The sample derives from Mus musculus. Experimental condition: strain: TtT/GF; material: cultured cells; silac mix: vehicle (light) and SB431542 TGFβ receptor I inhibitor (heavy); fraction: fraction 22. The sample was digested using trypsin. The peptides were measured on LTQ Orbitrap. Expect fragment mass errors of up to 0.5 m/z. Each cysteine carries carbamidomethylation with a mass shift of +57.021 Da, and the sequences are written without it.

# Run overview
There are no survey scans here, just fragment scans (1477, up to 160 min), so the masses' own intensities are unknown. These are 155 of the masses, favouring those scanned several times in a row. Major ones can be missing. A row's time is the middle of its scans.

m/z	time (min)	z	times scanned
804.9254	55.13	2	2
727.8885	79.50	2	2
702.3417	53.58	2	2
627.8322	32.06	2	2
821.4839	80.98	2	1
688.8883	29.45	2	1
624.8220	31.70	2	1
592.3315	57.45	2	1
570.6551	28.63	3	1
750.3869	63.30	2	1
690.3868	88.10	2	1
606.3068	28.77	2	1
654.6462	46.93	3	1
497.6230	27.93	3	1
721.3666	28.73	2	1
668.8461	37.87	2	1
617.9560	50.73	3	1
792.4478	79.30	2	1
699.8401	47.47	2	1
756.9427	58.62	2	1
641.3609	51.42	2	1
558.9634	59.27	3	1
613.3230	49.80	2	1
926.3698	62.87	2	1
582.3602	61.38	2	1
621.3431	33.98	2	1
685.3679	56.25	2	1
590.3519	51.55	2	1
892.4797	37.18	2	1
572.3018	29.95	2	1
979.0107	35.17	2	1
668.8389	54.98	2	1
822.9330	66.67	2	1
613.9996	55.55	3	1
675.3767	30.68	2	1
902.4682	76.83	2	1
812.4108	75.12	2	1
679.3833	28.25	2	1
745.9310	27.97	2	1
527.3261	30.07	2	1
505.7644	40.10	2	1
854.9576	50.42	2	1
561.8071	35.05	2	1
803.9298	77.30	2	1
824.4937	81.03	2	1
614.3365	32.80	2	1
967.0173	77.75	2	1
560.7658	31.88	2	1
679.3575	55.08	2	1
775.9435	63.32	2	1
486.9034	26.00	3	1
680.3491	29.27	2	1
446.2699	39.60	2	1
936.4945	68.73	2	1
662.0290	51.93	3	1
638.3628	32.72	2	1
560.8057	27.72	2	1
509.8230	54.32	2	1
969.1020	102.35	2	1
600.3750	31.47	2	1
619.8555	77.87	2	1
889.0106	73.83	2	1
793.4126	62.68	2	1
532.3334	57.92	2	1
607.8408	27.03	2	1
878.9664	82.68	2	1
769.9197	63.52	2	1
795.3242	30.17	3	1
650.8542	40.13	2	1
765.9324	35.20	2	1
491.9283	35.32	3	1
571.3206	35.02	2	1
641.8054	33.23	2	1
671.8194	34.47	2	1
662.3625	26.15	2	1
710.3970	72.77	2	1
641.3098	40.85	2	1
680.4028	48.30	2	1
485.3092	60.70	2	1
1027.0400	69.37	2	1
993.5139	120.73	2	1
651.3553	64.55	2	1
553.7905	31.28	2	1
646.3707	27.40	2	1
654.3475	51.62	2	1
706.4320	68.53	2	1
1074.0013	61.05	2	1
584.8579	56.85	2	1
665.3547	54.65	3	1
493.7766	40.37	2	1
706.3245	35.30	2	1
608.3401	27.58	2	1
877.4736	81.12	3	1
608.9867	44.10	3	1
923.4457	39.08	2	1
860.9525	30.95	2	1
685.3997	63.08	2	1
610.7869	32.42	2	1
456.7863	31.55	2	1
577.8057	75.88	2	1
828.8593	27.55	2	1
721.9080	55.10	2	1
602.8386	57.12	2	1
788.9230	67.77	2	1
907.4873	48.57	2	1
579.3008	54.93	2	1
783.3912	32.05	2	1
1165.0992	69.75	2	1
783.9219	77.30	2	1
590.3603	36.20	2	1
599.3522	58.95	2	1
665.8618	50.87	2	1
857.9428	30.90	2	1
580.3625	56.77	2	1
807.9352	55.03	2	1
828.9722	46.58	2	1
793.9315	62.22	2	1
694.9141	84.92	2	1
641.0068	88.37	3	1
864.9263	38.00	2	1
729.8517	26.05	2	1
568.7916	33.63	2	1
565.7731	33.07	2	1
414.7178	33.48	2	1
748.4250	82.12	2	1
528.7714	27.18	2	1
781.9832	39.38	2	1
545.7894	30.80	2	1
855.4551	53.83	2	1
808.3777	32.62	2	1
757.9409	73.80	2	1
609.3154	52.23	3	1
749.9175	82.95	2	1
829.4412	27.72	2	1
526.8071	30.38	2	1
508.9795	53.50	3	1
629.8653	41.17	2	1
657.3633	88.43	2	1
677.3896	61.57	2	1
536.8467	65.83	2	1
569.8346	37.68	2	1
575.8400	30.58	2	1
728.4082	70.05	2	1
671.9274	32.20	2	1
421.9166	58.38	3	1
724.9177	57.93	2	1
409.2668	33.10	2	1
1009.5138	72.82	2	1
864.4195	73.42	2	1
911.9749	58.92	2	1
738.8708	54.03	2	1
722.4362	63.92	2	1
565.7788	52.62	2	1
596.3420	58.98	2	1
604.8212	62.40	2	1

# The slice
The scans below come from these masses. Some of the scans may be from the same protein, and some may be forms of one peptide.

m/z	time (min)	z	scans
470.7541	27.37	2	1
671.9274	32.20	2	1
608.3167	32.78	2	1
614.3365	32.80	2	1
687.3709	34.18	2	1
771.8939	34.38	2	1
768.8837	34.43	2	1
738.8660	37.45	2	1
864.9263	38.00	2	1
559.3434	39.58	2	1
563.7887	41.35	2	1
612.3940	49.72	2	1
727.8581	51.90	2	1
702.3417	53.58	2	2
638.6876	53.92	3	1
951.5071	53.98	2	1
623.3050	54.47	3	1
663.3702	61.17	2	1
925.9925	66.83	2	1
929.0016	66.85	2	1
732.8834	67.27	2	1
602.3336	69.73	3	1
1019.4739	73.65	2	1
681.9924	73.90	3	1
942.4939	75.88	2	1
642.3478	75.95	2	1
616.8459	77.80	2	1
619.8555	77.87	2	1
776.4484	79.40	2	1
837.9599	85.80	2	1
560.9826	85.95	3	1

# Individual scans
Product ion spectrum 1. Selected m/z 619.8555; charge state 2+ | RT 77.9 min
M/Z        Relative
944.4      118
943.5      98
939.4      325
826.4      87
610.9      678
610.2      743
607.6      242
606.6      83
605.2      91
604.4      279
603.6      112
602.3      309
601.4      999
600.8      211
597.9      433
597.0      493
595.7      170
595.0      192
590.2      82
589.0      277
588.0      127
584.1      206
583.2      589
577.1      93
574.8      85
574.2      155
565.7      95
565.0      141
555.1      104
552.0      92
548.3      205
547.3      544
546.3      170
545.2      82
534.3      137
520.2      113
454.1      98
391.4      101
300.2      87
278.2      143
Call: LWIANYSLPR(+6.02) - 95%
From: U4/U6 small nuclear ribonucleoprotein Prp4 (Prpf4, Q9DAW6)
Annotated peaks: 278.2 y2, 300.2 b2, 391.4 y3, 610.9 precursor-H2O 2+, 826.4 y7, 939.4 y8, 943.5 b8-H2O, 944.4 b8-NH3

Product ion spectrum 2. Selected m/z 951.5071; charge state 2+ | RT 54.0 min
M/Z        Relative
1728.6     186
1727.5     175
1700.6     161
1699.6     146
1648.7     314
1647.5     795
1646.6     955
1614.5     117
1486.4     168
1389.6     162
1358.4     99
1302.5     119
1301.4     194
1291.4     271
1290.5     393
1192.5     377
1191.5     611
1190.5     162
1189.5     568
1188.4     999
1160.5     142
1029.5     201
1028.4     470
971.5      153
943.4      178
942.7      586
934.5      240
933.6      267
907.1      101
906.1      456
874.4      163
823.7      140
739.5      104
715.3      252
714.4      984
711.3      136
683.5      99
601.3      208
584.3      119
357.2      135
Call: VRPCVVYGGAEIGQQIR - 99%
From: ATP-dependent RNA helicase DDX3X (Ddx3x, Q62167)
Annotated peaks: 584.3 a5 or y5-NH3, 601.3 y5, 683.5 a6, 711.3 b6, 714.4 y6, 715.3 y6 iso1, 823.7 y15 2+, 874.4 b7, 942.7 precursor-H2O 2+, 971.5 y9, 1028.4 y10, 1029.5 y10 iso1, 1160.5 a11, 1188.4 b11, 1189.5 b11 iso1, 1191.5 y11, 1192.5 y11 iso1, 1290.5 y12, 1291.4 y12 iso1, 1301.4 b12, 1302.5 b12 iso1, 1358.4 b13, 1389.6 y13, 1486.4 b14, 1614.5 b15, 1646.6 y15, 1647.5 y15 iso1, 1727.5 b16, 1728.6 b16 iso1

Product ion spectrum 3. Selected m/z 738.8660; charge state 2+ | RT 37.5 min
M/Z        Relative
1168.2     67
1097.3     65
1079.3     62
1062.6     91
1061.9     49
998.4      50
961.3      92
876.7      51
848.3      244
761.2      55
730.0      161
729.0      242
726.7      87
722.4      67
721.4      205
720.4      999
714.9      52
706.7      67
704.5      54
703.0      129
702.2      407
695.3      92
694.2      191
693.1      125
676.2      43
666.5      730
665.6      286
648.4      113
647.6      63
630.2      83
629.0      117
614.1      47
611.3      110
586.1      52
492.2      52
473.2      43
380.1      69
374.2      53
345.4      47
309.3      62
Call: AGAGSATLSM(+15.99)AYAGAR(+6.02) - 99%
From: Malate dehydrogenase, mitochondrial (Mdh2, P08249)
Annotated peaks: 380.1 y4, 611.3 b8-H2O, 614.1 y6, 629.0 b8, 665.6 y14-H2O 2+, 694.2 y15-H2O 2+, 761.2 y7, 848.3 y8, 961.3 y9, 1062.6 y10, 1079.3 b12-H2O, 1097.3 b12, 1168.2 b13

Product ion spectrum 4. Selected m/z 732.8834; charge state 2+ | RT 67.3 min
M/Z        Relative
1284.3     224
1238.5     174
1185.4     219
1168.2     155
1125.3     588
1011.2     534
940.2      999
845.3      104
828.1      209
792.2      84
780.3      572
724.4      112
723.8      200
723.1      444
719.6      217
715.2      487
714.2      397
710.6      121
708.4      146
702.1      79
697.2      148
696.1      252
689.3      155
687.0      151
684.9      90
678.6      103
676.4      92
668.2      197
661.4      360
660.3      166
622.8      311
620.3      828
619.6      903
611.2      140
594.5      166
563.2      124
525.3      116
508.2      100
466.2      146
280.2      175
Call: ILLNACCPGWVR(+6.02) - 99%
From: Carbonyl reductase [NADPH] 1 (Cbr1, P48758)
Annotated peaks: 280.2 y2, 466.2 y3, 508.2 b5-NH3, 525.3 b5, 563.2 y9 2+, 619.6 y10 2+, 620.3 y5, 668.2 b6-NH3, 676.4 y11 2+, 723.8 precursor-H2O 2+, 780.3 y6, 828.1 b7-NH3, 845.3 b7, 940.2 y7, 1011.2 y8, 1125.3 y9, 1168.2 b10-NH3, 1185.4 b10, 1238.5 y10, 1284.3 b11

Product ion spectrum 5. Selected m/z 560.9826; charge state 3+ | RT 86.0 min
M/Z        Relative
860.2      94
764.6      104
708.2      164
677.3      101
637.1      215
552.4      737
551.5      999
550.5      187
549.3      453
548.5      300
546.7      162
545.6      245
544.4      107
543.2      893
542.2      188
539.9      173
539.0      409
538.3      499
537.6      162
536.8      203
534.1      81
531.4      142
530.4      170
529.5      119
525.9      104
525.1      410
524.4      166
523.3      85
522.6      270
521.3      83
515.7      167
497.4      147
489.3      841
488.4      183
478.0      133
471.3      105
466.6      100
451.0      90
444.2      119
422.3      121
Call: TPIGSFLGSLASQPATK(+6.02) - 75%
From: Acetyl-CoA acetyltransferase, mitochondrial (Acat1, Q8QZT1), if the peptide is right
Annotated peaks: 522.6 b11 2+, 637.1 y6, 708.2 y7, 860.2 b9

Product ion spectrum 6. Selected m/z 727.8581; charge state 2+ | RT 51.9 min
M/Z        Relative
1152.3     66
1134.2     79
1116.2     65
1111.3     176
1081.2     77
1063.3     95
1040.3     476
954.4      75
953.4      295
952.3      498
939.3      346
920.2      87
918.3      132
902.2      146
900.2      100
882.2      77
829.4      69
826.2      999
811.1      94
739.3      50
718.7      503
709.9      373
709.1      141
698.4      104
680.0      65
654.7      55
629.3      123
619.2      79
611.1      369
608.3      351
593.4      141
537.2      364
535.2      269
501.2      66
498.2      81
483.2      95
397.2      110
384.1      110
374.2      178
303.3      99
Relative to scan 3, this peptide measures about 22.02 Da lighter. Shared peaks include that scan's b8. Shifted by that mass: scan 3's y7 to 739.3, y8 to 826.2, y9 to 939.3, y10 to 1040.3.
Call: AGAGSATLSMAYAGAR - 99%
From: Malate dehydrogenase, mitochondrial (Mdh2, P08249)
Annotated peaks: 303.3 y3, 374.2 y4, 397.2 b6-H2O, 498.2 b7-H2O, 537.2 y5, 608.3 y6, 611.1 b8-H2O, 619.2 y13-H2O 2+, 629.3 b8, 654.7 y14-H2O 2+, 698.4 b9-H2O, 718.7 precursor-H2O 2+, 739.3 y7, 826.2 y8, 829.4 b10-H2O, 900.2 b11-H2O, 918.3 b11, 939.3 y9, 1040.3 y10, 1063.3 b12-H2O, 1081.2 b12, 1111.3 y11, 1134.2 b13-H2O, 1152.3 b13

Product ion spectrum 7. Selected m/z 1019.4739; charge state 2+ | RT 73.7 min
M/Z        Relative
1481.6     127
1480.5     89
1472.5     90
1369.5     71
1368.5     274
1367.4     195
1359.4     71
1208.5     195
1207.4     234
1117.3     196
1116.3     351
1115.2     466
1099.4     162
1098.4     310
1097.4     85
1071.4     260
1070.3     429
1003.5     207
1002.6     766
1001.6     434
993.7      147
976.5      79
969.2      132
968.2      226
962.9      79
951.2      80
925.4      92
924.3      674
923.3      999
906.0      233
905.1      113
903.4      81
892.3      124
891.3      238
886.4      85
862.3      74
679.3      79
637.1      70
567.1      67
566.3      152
Call: GGNSNGALCHFPFLYNNR - 99%
From: Fibronectin (Fn1, P11276)
Annotated peaks: 679.3 y5, 862.3 y14 2+, 923.3 y7, 924.3 y7 iso1, 951.2 b10-NH3, 962.9 y16 2+, 968.2 b10, 969.2 b10 iso1, 1070.3 y8, 1071.4 y8 iso1, 1115.2 b11, 1116.3 b11 iso1, 1207.4 y9, 1208.5 y9 iso1, 1359.4 b13, 1367.4 y10, 1472.5 b14, 1480.5 y11

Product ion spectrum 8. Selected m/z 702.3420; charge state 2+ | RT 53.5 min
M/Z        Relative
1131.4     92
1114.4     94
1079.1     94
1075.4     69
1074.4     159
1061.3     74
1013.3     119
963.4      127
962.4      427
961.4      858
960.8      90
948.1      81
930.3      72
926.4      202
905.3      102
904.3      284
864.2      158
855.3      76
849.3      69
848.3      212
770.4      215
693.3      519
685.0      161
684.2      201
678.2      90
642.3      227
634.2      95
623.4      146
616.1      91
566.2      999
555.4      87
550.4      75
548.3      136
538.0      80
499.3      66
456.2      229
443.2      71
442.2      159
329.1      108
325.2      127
Call: SAMTSGVQSVMGSR(+6.02) - 99%
From: Perilipin-3 (Plin3, Q9DBG5)
Annotated peaks: 325.2 y3, 456.2 y4, 555.4 y5, 616.1 b7-H2O, 623.4 y12 2+, 634.2 b7, 642.3 y6, 693.3 precursor-H2O 2+, 770.4 y7, 926.4 y9, 930.3 b10-H2O, 1013.3 y10, 1061.3 b11-H2O, 1114.4 y11

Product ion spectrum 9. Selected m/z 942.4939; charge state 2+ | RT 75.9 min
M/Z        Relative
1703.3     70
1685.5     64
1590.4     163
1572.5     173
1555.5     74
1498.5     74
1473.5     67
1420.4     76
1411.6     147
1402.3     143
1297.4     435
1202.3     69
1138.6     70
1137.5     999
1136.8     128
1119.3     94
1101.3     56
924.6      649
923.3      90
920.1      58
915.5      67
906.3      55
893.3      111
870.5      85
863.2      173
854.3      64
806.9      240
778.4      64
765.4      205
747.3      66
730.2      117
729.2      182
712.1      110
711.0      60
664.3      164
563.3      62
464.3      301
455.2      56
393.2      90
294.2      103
Call: GTLGGSNCPFQTTVAVLR(+6.02) - 99%
From: Heme oxygenase 2 (Hmox2, O70252)
Annotated peaks: 294.2 y2, 393.2 y3, 455.2 b6-H2O, 464.3 y4, 563.3 y5, 664.3 y6, 729.2 b8-H2O, 765.4 y7, 778.4 y14 2+, 806.9 y15 2+, 854.3 y16-H2O 2+, 863.2 y16 2+, 893.3 y8, 1101.3 b11-H2O, 1119.3 b11, 1137.5 y10, 1138.6 y10 iso1, 1202.3 b12-H2O, 1297.4 y11, 1402.3 b14-H2O, 1411.6 y12, 1420.4 b14, 1473.5 b15-H2O, 1498.5 y13, 1555.5 y14, 1572.5 b16-H2O, 1590.4 b16, 1685.5 b17-H2O

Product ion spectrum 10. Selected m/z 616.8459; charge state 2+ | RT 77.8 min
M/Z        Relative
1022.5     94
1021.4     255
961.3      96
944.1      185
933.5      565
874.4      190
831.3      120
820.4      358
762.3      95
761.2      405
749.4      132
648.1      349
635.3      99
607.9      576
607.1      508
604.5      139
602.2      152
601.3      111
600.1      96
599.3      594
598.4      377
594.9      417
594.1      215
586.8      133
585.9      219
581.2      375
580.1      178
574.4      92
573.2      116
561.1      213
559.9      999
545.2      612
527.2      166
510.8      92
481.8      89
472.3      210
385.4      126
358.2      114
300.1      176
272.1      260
Against scan 1, the neutral mass is about 6.02 Da lighter. Recurring here: scan 1's b2. Shifted by that mass: scan 1's y7 to 820.4, y8 to 933.5.
Call: LWIANYSLPR - 99%
From: U4/U6 small nuclear ribonucleoprotein Prp4 (Prpf4, Q9DAW6)
Annotated peaks: 272.1 y2 or a2, 300.1 b2, 472.3 y4, 598.4 b5, 607.9 precursor-H2O 2+, 635.3 y5, 749.4 y6, 820.4 y7, 831.3 b7-NH3, 933.5 y8

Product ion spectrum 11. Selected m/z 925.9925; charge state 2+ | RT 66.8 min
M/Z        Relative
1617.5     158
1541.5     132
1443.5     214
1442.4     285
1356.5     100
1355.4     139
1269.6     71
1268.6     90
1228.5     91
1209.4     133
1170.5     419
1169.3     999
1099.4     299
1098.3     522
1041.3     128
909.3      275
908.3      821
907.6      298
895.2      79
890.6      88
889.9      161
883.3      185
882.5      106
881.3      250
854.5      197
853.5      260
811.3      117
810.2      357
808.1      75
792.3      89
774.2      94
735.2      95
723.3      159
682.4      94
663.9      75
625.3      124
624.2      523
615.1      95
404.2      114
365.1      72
Call: LPVVSSVACGASVGYAVSK - 99%
From: Regulator of chromosome condensation (Rcc1, Q8VE37)
Annotated peaks: 404.2 y4, 624.2 y6, 625.3 y6 iso1, 682.4 b7, 723.3 y7, 735.2 b8-H2O, 792.3 y8-H2O, 810.2 y8, 811.3 y8 iso1, 881.3 y9, 882.5 y9 iso1, 895.2 b9-H2O, 1041.3 b11, 1098.3 y11, 1099.4 y11 iso1, 1169.3 y12, 1170.5 y12 iso1, 1209.4 b13-H2O, 1268.6 y13, 1269.6 y13 iso1, 1355.4 y14, 1356.5 y14 iso1, 1442.4 y15, 1443.5 y15 iso1, 1541.5 y16, 1617.5 b17

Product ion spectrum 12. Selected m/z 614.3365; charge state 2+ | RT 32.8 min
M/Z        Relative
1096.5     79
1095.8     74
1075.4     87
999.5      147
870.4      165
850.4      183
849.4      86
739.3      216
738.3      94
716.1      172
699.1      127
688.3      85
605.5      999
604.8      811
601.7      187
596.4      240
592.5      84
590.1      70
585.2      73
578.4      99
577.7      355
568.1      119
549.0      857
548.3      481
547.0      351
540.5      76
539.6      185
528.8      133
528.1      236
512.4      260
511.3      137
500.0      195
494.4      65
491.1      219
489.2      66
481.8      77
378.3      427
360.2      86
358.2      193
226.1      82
Call: MPEMNIK(+6.02)PQK(+6.02) - 99%
From: AHNAK nucleoprotein (Ahnak, E9Q616)
Annotated peaks: 358.2 b3, 360.2 y3-H2O, 378.3 y3, 489.2 b4, 494.4 y4-H2O, 512.4 y4, 549.0 y9 2+, 585.2 b5-H2O, 605.5 precursor-H2O 2+, 688.3 a6, 699.1 b6-NH3, 716.1 b6, 739.3 y6, 850.4 b7, 870.4 y7, 999.5 y8, 1075.4 b9, 1096.5 y9

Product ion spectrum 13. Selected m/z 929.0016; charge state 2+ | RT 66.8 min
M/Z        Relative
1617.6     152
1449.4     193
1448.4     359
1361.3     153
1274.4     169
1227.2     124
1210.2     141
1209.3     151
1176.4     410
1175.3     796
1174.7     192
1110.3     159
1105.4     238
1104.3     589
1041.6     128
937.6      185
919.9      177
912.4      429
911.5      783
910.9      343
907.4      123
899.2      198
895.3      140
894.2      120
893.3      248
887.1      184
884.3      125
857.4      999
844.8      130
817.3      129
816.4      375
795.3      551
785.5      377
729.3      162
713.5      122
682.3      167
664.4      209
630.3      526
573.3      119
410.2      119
Against scan 11, the neutral mass is about 6.02 Da heavier. Shared peaks include that scan's b7 and b17. Moved by the same mass: that scan's y4 to 410.2, y6 to 630.3, y7 to 729.3, y8 to 816.4, y9 to 887.1.
Call: LPVVSSVACGASVGYAVSK(+6.02) - 99%
From: Regulator of chromosome condensation (Rcc1, Q8VE37)
Annotated peaks: 410.2 y4, 573.3 y5, 630.3 y6, 682.3 b7, 729.3 y7, 816.4 y8, 817.3 y8 iso1, 887.1 y9, 895.3 b9-H2O, 919.9 precursor-H2O 2+, 1104.3 y11, 1105.4 y11 iso1, 1110.3 b12-H2O, 1175.3 y12, 1176.4 y12 iso1, 1209.3 b13-H2O, 1210.2 b13-H2O iso1, 1227.2 b13, 1274.4 y13, 1361.3 y14, 1448.4 y15, 1449.4 y15 iso1, 1617.6 b17

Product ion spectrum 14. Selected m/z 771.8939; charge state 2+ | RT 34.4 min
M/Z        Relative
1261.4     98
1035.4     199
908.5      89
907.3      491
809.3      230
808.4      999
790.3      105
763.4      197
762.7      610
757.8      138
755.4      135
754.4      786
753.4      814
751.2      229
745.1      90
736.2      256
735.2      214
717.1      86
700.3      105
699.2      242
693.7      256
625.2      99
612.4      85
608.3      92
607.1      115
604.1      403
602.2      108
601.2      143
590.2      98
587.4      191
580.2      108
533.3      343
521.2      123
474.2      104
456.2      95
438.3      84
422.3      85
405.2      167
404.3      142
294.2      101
Call: GVYSTQVGFAGGHTR(+6.02) - 99%
From: Mitochondrial peptide methionine sulfoxide reductase (Msra, Q9D6Y7)
Annotated peaks: 533.3 y5, 604.1 y6, 612.4 y12 2+, 693.7 y13 2+, 735.2 b7, 751.2 y7, 762.7 precursor-H2O 2+, 790.3 y8-H2O, 808.4 y8, 809.3 y8 iso1, 907.3 y9, 1035.4 y10, 1261.4 b13

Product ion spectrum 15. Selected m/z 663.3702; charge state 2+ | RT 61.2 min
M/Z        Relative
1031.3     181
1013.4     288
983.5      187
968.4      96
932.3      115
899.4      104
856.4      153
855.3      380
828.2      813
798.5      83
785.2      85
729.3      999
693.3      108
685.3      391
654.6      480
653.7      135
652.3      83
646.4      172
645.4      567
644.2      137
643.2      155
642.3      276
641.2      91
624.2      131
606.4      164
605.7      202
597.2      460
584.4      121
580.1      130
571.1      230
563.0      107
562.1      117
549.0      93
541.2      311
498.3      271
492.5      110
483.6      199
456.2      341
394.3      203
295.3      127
Call: ALQNAVSTFVNR(+6.02) - 99%
From: Hepatocyte growth factor-regulated tyrosine kinase substrate (Hgs, Q99LI8)
Annotated peaks: 295.3 y2 or b3-H2O, 394.3 y3, 498.3 b5, 541.2 y4, 571.1 y10 2+, 580.1 b6-NH3, 597.2 b6, 624.2 y5-H2O, 642.3 y5, 654.6 precursor-H2O 2+, 729.3 y6, 785.2 b8, 828.2 y7, 899.4 y8, 932.3 b9, 1013.4 y9, 1031.3 b10

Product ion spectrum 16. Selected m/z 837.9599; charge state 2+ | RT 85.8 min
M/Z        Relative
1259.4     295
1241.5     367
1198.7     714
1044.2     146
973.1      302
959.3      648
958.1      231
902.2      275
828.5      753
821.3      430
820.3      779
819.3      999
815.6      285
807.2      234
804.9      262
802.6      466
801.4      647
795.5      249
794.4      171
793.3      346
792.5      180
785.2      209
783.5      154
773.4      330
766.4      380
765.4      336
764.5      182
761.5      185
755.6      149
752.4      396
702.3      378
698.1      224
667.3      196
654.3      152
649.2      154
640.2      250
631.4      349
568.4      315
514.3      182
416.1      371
Call: TPIGSFLGSLASQPATK - 90%
From: Acetyl-CoA acetyltransferase, mitochondrial (Acat1, Q8QZT1)
Annotated peaks: 416.1 y4, 631.4 y6, 654.3 y13 2+, 698.1 b7-H2O, 702.3 y7, 773.4 b8, 815.6 y8, 828.5 precursor-H2O 2+, 902.2 y9, 959.3 y10, 1241.5 b13-H2O, 1259.4 b13

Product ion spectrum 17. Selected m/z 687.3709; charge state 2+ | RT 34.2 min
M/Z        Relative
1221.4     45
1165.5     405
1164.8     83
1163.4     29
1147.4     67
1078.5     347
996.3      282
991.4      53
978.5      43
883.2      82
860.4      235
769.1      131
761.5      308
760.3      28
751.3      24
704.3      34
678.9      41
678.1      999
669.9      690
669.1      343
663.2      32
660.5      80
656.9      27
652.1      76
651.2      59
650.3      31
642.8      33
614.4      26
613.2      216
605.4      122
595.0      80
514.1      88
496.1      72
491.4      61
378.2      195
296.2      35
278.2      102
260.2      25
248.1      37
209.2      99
Call: RAAEIYGVTHTR - 40%
From: Pre-mRNA-splicing factor SYF1 (Xab2, Q9DCD2), if the peptide is right
Annotated peaks: 496.1 y4-H2O, 514.1 y4, 613.2 y5, 614.4 y5 iso1, 669.9 y6, 678.1 precursor-H2O 2+, 704.3 b6, 761.5 b7, 860.4 b8

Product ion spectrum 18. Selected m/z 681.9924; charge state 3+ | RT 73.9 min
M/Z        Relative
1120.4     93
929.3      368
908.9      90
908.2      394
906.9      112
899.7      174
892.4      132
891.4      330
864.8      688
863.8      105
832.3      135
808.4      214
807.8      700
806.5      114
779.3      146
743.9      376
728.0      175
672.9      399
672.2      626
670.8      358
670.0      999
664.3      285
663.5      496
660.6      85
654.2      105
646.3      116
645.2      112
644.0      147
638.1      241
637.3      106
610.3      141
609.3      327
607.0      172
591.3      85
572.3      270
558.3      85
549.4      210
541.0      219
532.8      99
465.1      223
Call: GGNSNGALCHFPFLYNNR(+6.02) - 90%
From: Fibronectin (Fn1, P11276)
Annotated peaks: 549.4 b11-H2O 2+, 558.3 b7 or b11 2+, 572.3 y4, 607.0 b12 2+, 654.2 b8-NH3, 728.0 b14-H2O 2+, 743.9 y11 2+, 779.3 y12 2+, 807.8 y13 2+, 832.3 y6, 864.8 y14 2+, 908.2 y15 2+, 929.3 y7

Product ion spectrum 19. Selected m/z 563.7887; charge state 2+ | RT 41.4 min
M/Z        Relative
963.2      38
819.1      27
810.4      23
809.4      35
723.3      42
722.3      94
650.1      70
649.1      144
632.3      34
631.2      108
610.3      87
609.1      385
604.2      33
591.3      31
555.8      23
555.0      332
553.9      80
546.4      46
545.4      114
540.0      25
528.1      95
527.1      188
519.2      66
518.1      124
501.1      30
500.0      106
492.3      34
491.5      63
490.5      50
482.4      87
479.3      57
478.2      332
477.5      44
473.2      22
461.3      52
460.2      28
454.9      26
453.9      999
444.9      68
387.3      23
Call: YGPSLMPGGNK(+6.02) - 99%
From: 6-phosphogluconate dehydrogenase, decarboxylating (Pgd, Q9DCD0)
Annotated peaks: 453.9 y9 2+, 478.2 y5, 479.3 y5 iso1, 482.4 y10 2+, 500.0 b5-H2O, 501.1 b5-H2O iso1, 518.1 b5, 555.0 precursor-H2O 2+, 609.1 y6, 610.3 y6 iso1, 631.2 b6-H2O, 632.3 b6-H2O iso1, 649.1 b6, 650.1 b6 iso1, 722.3 y7, 723.3 y7 iso1, 809.4 y8, 810.4 y8 iso1

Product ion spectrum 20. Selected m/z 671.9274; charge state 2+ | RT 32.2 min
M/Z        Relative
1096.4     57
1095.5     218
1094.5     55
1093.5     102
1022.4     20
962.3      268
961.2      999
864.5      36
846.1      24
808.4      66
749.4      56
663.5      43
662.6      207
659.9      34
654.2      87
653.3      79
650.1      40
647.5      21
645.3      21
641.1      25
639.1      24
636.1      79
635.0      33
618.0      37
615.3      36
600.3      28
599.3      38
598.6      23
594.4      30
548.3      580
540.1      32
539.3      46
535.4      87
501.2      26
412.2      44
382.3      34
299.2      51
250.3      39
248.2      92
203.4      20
Call: LK(+6.02)K(+6.02)PDVDITAPK(+6.02) - 99%
From: AHNAK nucleoprotein (Ahnak, E9Q616)
Annotated peaks: 248.2 b2, 250.3 y2, 382.3 b3, 535.4 y5, 548.3 y10 2+, 594.4 b5, 615.3 y11 2+, 662.6 precursor-H2O 2+, 749.4 y7, 808.4 b7, 864.5 y8, 961.2 y9, 962.3 y9 iso1, 1022.4 b9, 1093.5 b10, 1094.5 b10 iso1, 1095.5 y10, 1096.4 y10 iso1

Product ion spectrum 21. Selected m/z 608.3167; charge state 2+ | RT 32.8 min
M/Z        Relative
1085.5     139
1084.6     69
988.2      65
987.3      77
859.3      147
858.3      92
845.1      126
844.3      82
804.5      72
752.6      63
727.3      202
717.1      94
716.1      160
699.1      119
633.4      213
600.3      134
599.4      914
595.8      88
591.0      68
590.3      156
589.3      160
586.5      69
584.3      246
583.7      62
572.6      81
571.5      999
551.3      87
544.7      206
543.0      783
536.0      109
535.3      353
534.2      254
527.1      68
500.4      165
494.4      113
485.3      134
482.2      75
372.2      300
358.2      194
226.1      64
Against scan 12, the neutral mass is about 12.04 Da lighter. Shared peaks include that scan's b3 and b6. Shifted by that mass: that scan's y4 to 500.4, y6 to 727.3, y7 to 858.3, y8 to 987.3, y9 to 1084.6.
Call: MPEMNIKPQK - 99%
From: AHNAK nucleoprotein (Ahnak, E9Q616)
Annotated peaks: 358.2 b3, 372.2 y3, 482.2 y4-H2O, 485.3 y8-H2O 2+, 494.4 y8 2+, 500.4 y4, 535.3 b9 2+, 543.0 y9 2+, 599.4 precursor-H2O 2+, 699.1 b6-NH3, 716.1 b6, 717.1 b6 iso1, 727.3 y6, 844.3 b7, 858.3 y7, 987.3 y8, 1084.6 y9

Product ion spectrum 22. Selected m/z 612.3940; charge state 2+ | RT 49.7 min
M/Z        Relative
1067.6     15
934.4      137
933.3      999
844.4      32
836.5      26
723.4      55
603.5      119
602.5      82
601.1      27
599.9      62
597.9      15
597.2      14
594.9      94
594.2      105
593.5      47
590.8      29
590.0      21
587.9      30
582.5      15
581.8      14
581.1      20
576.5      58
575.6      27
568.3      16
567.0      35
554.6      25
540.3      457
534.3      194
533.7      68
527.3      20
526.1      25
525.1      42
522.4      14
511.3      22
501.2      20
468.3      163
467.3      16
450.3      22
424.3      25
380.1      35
Call: GVK(+6.02)PITLELGGK(+6.02) - 99%
From: 4-trimethylaminobutyraldehyde dehydrogenase (Aldh9a1, Q9JLJ2)
Annotated peaks: 380.1 y4, 501.2 b5, 534.3 y10 2+, 603.5 precursor-H2O 2+, 723.4 y7, 836.5 y8, 844.4 b8, 933.3 y9, 934.4 y9 iso1

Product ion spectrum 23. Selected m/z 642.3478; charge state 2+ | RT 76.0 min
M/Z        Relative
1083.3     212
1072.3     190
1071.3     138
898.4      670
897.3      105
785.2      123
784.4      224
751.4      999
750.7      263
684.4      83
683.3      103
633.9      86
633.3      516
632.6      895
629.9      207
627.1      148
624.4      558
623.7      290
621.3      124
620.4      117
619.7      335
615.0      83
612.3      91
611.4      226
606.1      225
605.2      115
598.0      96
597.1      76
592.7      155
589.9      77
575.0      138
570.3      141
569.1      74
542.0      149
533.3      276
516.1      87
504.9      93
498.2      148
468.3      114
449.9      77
Call: VTGQFPWSSLR(+6.02) - 99%
From: Sorting and assembly machinery component 50 homolog (Samm50, Q8BGH2)
Annotated peaks: 449.9 y7 2+, 468.3 y4, 533.3 b5, 633.3 precursor-H2O 2+, 751.4 y6, 898.4 y7, 1083.3 y9

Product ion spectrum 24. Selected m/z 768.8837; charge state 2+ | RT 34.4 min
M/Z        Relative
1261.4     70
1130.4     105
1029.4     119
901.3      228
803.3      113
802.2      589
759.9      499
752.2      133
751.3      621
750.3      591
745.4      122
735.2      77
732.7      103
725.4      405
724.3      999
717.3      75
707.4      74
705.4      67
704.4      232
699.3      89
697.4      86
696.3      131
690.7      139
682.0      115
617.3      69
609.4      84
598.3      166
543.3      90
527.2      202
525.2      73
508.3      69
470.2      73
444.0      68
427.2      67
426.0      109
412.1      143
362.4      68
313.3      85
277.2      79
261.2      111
Relative to scan 14, this peptide measures about 6.02 Da lighter. Shared peaks include scan 14's b7 and b13. Moved by the same mass: scan 14's y5 to 527.2, y6 to 598.3, y7 to 745.4, y8 to 802.2, y9 to 901.3.
Call: GVYSTQVGFAGGHTR - 99%
From: Mitochondrial peptide methionine sulfoxide reductase (Msra, Q9D6Y7)
Annotated peaks: 470.2 y4, 508.3 b5, 527.2 y5, 598.3 y6, 609.4 y12 2+, 682.0 b14 2+ or y13-H2O 2+, 690.7 y13 2+, 707.4 a7, 717.3 b7-H2O, 735.2 b7, 745.4 y7, 759.9 precursor-H2O 2+, 802.2 y8, 803.3 y8 iso1, 901.3 y9, 1029.4 y10, 1130.4 y11, 1261.4 b13

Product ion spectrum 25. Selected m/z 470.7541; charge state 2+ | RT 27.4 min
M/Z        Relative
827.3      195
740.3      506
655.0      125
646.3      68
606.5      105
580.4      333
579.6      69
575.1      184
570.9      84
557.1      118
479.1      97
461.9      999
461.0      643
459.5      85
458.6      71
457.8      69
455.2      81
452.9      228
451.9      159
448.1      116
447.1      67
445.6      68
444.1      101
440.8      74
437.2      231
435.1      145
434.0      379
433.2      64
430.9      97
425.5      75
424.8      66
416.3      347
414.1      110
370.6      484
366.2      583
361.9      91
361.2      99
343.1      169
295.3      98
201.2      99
Call: ISCTIANR(+6.02) - 99%
From: Fibronectin (Fn1, P11276)
Annotated peaks: 201.2 b2, 295.3 y2, 343.1 b3-H2O, 361.2 b3, 366.2 y3, 370.6 y6 2+, 414.1 y7 2+, 444.1 b4-H2O, 461.9 precursor-H2O 2+, 479.1 y4, 575.1 b5, 580.4 y5, 646.3 b6, 740.3 y6, 827.3 y7

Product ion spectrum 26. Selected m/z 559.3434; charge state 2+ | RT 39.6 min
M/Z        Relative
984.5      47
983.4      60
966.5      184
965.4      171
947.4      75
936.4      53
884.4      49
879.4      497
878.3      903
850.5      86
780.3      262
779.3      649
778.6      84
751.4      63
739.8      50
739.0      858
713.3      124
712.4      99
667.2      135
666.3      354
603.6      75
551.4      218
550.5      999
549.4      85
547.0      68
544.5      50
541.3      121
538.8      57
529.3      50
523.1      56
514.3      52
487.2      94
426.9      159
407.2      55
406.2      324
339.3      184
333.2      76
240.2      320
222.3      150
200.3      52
Call: R(+6.02)QDLFIVSK(+6.02) - 98%
From: Aldo-keto reductase family 1 member B1 (Akr1b1, P45376)
Annotated peaks: 240.2 y2, 339.3 y3, 406.2 b3, 407.2 b3 iso1, 550.5 precursor-H2O 2+, 666.3 b5, 667.2 b5 iso1, 712.4 y6, 751.4 a6, 779.3 b6, 780.3 b6 iso1, 850.5 a7, 878.3 b7, 879.4 b7 iso1, 947.4 b8-H2O, 965.4 b8

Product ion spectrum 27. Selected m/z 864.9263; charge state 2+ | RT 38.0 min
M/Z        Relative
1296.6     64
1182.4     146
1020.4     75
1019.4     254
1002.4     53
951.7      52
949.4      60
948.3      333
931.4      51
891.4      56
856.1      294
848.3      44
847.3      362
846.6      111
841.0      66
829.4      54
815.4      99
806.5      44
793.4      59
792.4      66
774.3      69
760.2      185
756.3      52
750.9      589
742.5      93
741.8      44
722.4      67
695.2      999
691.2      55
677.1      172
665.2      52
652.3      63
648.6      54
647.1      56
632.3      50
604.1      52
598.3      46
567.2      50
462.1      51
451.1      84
Call: VEGFNYAGMGNSTNK(+6.02)K(+6.02) - 99%
From: ATP-dependent RNA helicase A (Dhx9, O70133)
Annotated peaks: 648.6 y12 2+, 722.4 y13 2+, 750.9 y14 2+, 760.2 y7, 815.4 y15 2+, 891.4 y8, 931.4 y9-NH3, 948.3 y9, 949.4 y9 iso1, 1002.4 y10-NH3, 1019.4 y10, 1020.4 y10 iso1, 1182.4 y11, 1296.6 y12

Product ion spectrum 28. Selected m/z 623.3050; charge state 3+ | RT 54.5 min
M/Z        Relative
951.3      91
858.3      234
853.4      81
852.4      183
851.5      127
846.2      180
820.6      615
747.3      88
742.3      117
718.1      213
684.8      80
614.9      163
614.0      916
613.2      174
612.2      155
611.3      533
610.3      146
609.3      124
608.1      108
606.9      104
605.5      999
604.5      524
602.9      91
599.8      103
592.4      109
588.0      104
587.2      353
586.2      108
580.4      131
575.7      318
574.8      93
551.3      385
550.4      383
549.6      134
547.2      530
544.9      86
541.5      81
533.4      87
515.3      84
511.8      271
Call: GR(+6.02)PMVISSGMQSMDTMK(+6.02) - 99%
From: N-acetylneuraminate-9-phosphate synthase (Nans, Q99J77)
Annotated peaks: 511.8 b10 2+, 547.2 b5, 575.7 b11 2+, 604.5 y11 2+ or y16 3+, 613.2 y5-H2O, 684.8 b13 2+, 718.1 y6, 742.3 b14 2+, 747.3 b7, 846.2 y7, 858.3 b16 2+

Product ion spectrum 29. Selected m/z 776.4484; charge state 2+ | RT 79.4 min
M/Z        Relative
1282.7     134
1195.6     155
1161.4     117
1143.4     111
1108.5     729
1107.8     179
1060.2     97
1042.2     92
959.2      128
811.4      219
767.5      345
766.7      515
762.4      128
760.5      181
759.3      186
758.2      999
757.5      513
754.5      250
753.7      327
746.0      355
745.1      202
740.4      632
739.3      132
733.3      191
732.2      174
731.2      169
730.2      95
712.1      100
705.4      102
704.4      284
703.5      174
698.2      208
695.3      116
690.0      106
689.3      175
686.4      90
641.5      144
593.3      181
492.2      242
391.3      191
Call: GVLSSPSLAFTTPIR(+6.02) - 99%
From: Nucleoporin NUP35 (Nup35, Q8R4R6)
Annotated peaks: 391.3 y3, 492.2 y4, 593.3 y5, 698.2 y13 2+, 740.4 y6, 811.4 y7, 1108.5 y10, 1143.4 b12-H2O, 1161.4 b12, 1195.6 y11, 1282.7 y12

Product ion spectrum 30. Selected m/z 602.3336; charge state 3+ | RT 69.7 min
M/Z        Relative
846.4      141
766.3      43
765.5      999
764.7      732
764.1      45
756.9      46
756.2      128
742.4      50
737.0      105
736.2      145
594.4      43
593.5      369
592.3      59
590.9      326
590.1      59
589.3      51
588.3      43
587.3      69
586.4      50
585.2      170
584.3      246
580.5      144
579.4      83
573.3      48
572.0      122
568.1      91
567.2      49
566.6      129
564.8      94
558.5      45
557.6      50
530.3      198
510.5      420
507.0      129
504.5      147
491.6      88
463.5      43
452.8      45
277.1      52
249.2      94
Call: LYGPTNFSPIINHVAR(+6.02) - 90%
From: Copine-3 (Cpne3, Q8BT60)
Annotated peaks: 249.2 a2, 277.1 b2, 463.5 y8 2+, 491.6 y13 3+, 507.0 y9 2+, 510.5 y14 3+, 564.8 y15 3+, 580.5 y10 2+, 584.3 y5-H2O, 593.5 b11-H2O 2+, 764.7 y14 2+, 846.4 y15 2+

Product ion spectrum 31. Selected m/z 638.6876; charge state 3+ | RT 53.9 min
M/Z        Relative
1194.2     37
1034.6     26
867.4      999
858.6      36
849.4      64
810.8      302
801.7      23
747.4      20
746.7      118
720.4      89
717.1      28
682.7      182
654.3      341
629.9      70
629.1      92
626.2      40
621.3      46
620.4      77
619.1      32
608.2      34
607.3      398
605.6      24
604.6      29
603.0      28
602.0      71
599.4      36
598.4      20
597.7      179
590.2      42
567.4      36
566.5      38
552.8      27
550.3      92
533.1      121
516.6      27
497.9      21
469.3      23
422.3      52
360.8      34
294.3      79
Call: VR(+6.02)PCVVYGGAEIGQQIR(+6.02) - 99%
From: ATP-dependent RNA helicase DDX3X (Ddx3x, Q62167)
Annotated peaks: 294.3 y2, 360.8 y6 2+, 422.3 y3, 469.3 b8 2+, 497.9 b9 2+, 533.1 b10 2+, 550.3 y4, 597.7 b11 2+, 599.4 y11 2+, 607.3 y5, 608.2 y5 iso1, 654.3 b12 2+, 682.7 b13 2+, 720.4 y6, 746.7 b14 2+, 810.8 b15 2+, 849.4 y7, 867.4 b16 2+, 1034.6 y10

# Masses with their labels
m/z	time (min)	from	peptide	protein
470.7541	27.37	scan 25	ISCTIANR(+6.02)	Fn1
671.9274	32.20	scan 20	LK(+6.02)K(+6.02)PDVDITAPK(+6.02)	Ahnak
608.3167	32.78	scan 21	MPEMNIKPQK	Ahnak
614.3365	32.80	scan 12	MPEMNIK(+6.02)PQK(+6.02)	Ahnak
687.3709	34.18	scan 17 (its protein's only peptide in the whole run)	RAAEIYGVTHTR (only a guess)	Xab2, if the peptide is right (rests on one peptide)
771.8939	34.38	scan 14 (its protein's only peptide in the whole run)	GVYSTQVGFAGGHTR(+6.02)	Msra (rests on one peptide)
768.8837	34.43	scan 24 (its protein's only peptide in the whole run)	GVYSTQVGFAGGHTR	Msra (rests on one peptide)
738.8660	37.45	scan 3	AGAGSATLSM(+15.99)AYAGAR(+6.02)	Mdh2
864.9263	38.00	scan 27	VEGFNYAGMGNSTNK(+6.02)K(+6.02)	Dhx9
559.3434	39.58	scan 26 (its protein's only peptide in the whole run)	R(+6.02)QDLFIVSK(+6.02)	Akr1b1 (rests on one peptide)
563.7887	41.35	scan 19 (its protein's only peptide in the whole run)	YGPSLMPGGNK(+6.02)	Pgd (rests on one peptide)
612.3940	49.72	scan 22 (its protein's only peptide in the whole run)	GVK(+6.02)PITLELGGK(+6.02)	Aldh9a1 (rests on one peptide)
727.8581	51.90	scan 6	AGAGSATLSMAYAGAR	Mdh2
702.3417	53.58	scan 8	SAMTSGVQSVMGSR(+6.02)	Plin3
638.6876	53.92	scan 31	VR(+6.02)PCVVYGGAEIGQQIR(+6.02)	Ddx3x
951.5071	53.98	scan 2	VRPCVVYGGAEIGQQIR	Ddx3x
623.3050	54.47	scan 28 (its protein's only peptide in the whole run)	GR(+6.02)PMVISSGMQSMDTMK(+6.02)	Nans (rests on one peptide)
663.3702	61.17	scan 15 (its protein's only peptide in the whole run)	ALQNAVSTFVNR(+6.02)	Hgs (rests on one peptide)
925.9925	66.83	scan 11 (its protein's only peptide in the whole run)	LPVVSSVACGASVGYAVSK	Rcc1 (rests on one peptide)
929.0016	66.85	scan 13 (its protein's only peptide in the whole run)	LPVVSSVACGASVGYAVSK(+6.02)	Rcc1 (rests on one peptide)
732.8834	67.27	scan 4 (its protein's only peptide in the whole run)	ILLNACCPGWVR(+6.02)	Cbr1 (rests on one peptide)
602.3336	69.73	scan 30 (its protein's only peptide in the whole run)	LYGPTNFSPIINHVAR(+6.02)	Cpne3 (rests on one peptide)
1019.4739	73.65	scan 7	GGNSNGALCHFPFLYNNR	Fn1
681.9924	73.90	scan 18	GGNSNGALCHFPFLYNNR(+6.02)	Fn1
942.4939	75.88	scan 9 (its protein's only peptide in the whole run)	GTLGGSNCPFQTTVAVLR(+6.02)	Hmox2 (rests on one peptide)
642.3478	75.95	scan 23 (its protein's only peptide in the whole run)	VTGQFPWSSLR(+6.02)	Samm50 (rests on one peptide)
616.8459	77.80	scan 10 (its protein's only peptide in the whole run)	LWIANYSLPR	Prpf4 (rests on one peptide)
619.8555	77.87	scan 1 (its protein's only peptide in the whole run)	LWIANYSLPR(+6.02)	Prpf4 (rests on one peptide)
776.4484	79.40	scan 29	GVLSSPSLAFTTPIR(+6.02)	Nup35
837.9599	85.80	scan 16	TPIGSFLGSLASQPATK	Acat1
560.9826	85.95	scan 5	TPIGSFLGSLASQPATK(+6.02) (uncertain)	Acat1, if the peptide is right

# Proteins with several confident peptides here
- Scans 7, 18 and 25: 2 peptides of Fibronectin (Fn1, P11276). These scans cover residues 134-141 and 412-429 of its 2477 residues.
- Scans 12, 20 and 21: 2 peptides of AHNAK nucleoprotein (Ahnak, E9Q616). These scans cover residues 1562-1571 and 3101-3112 of its 5656 residues.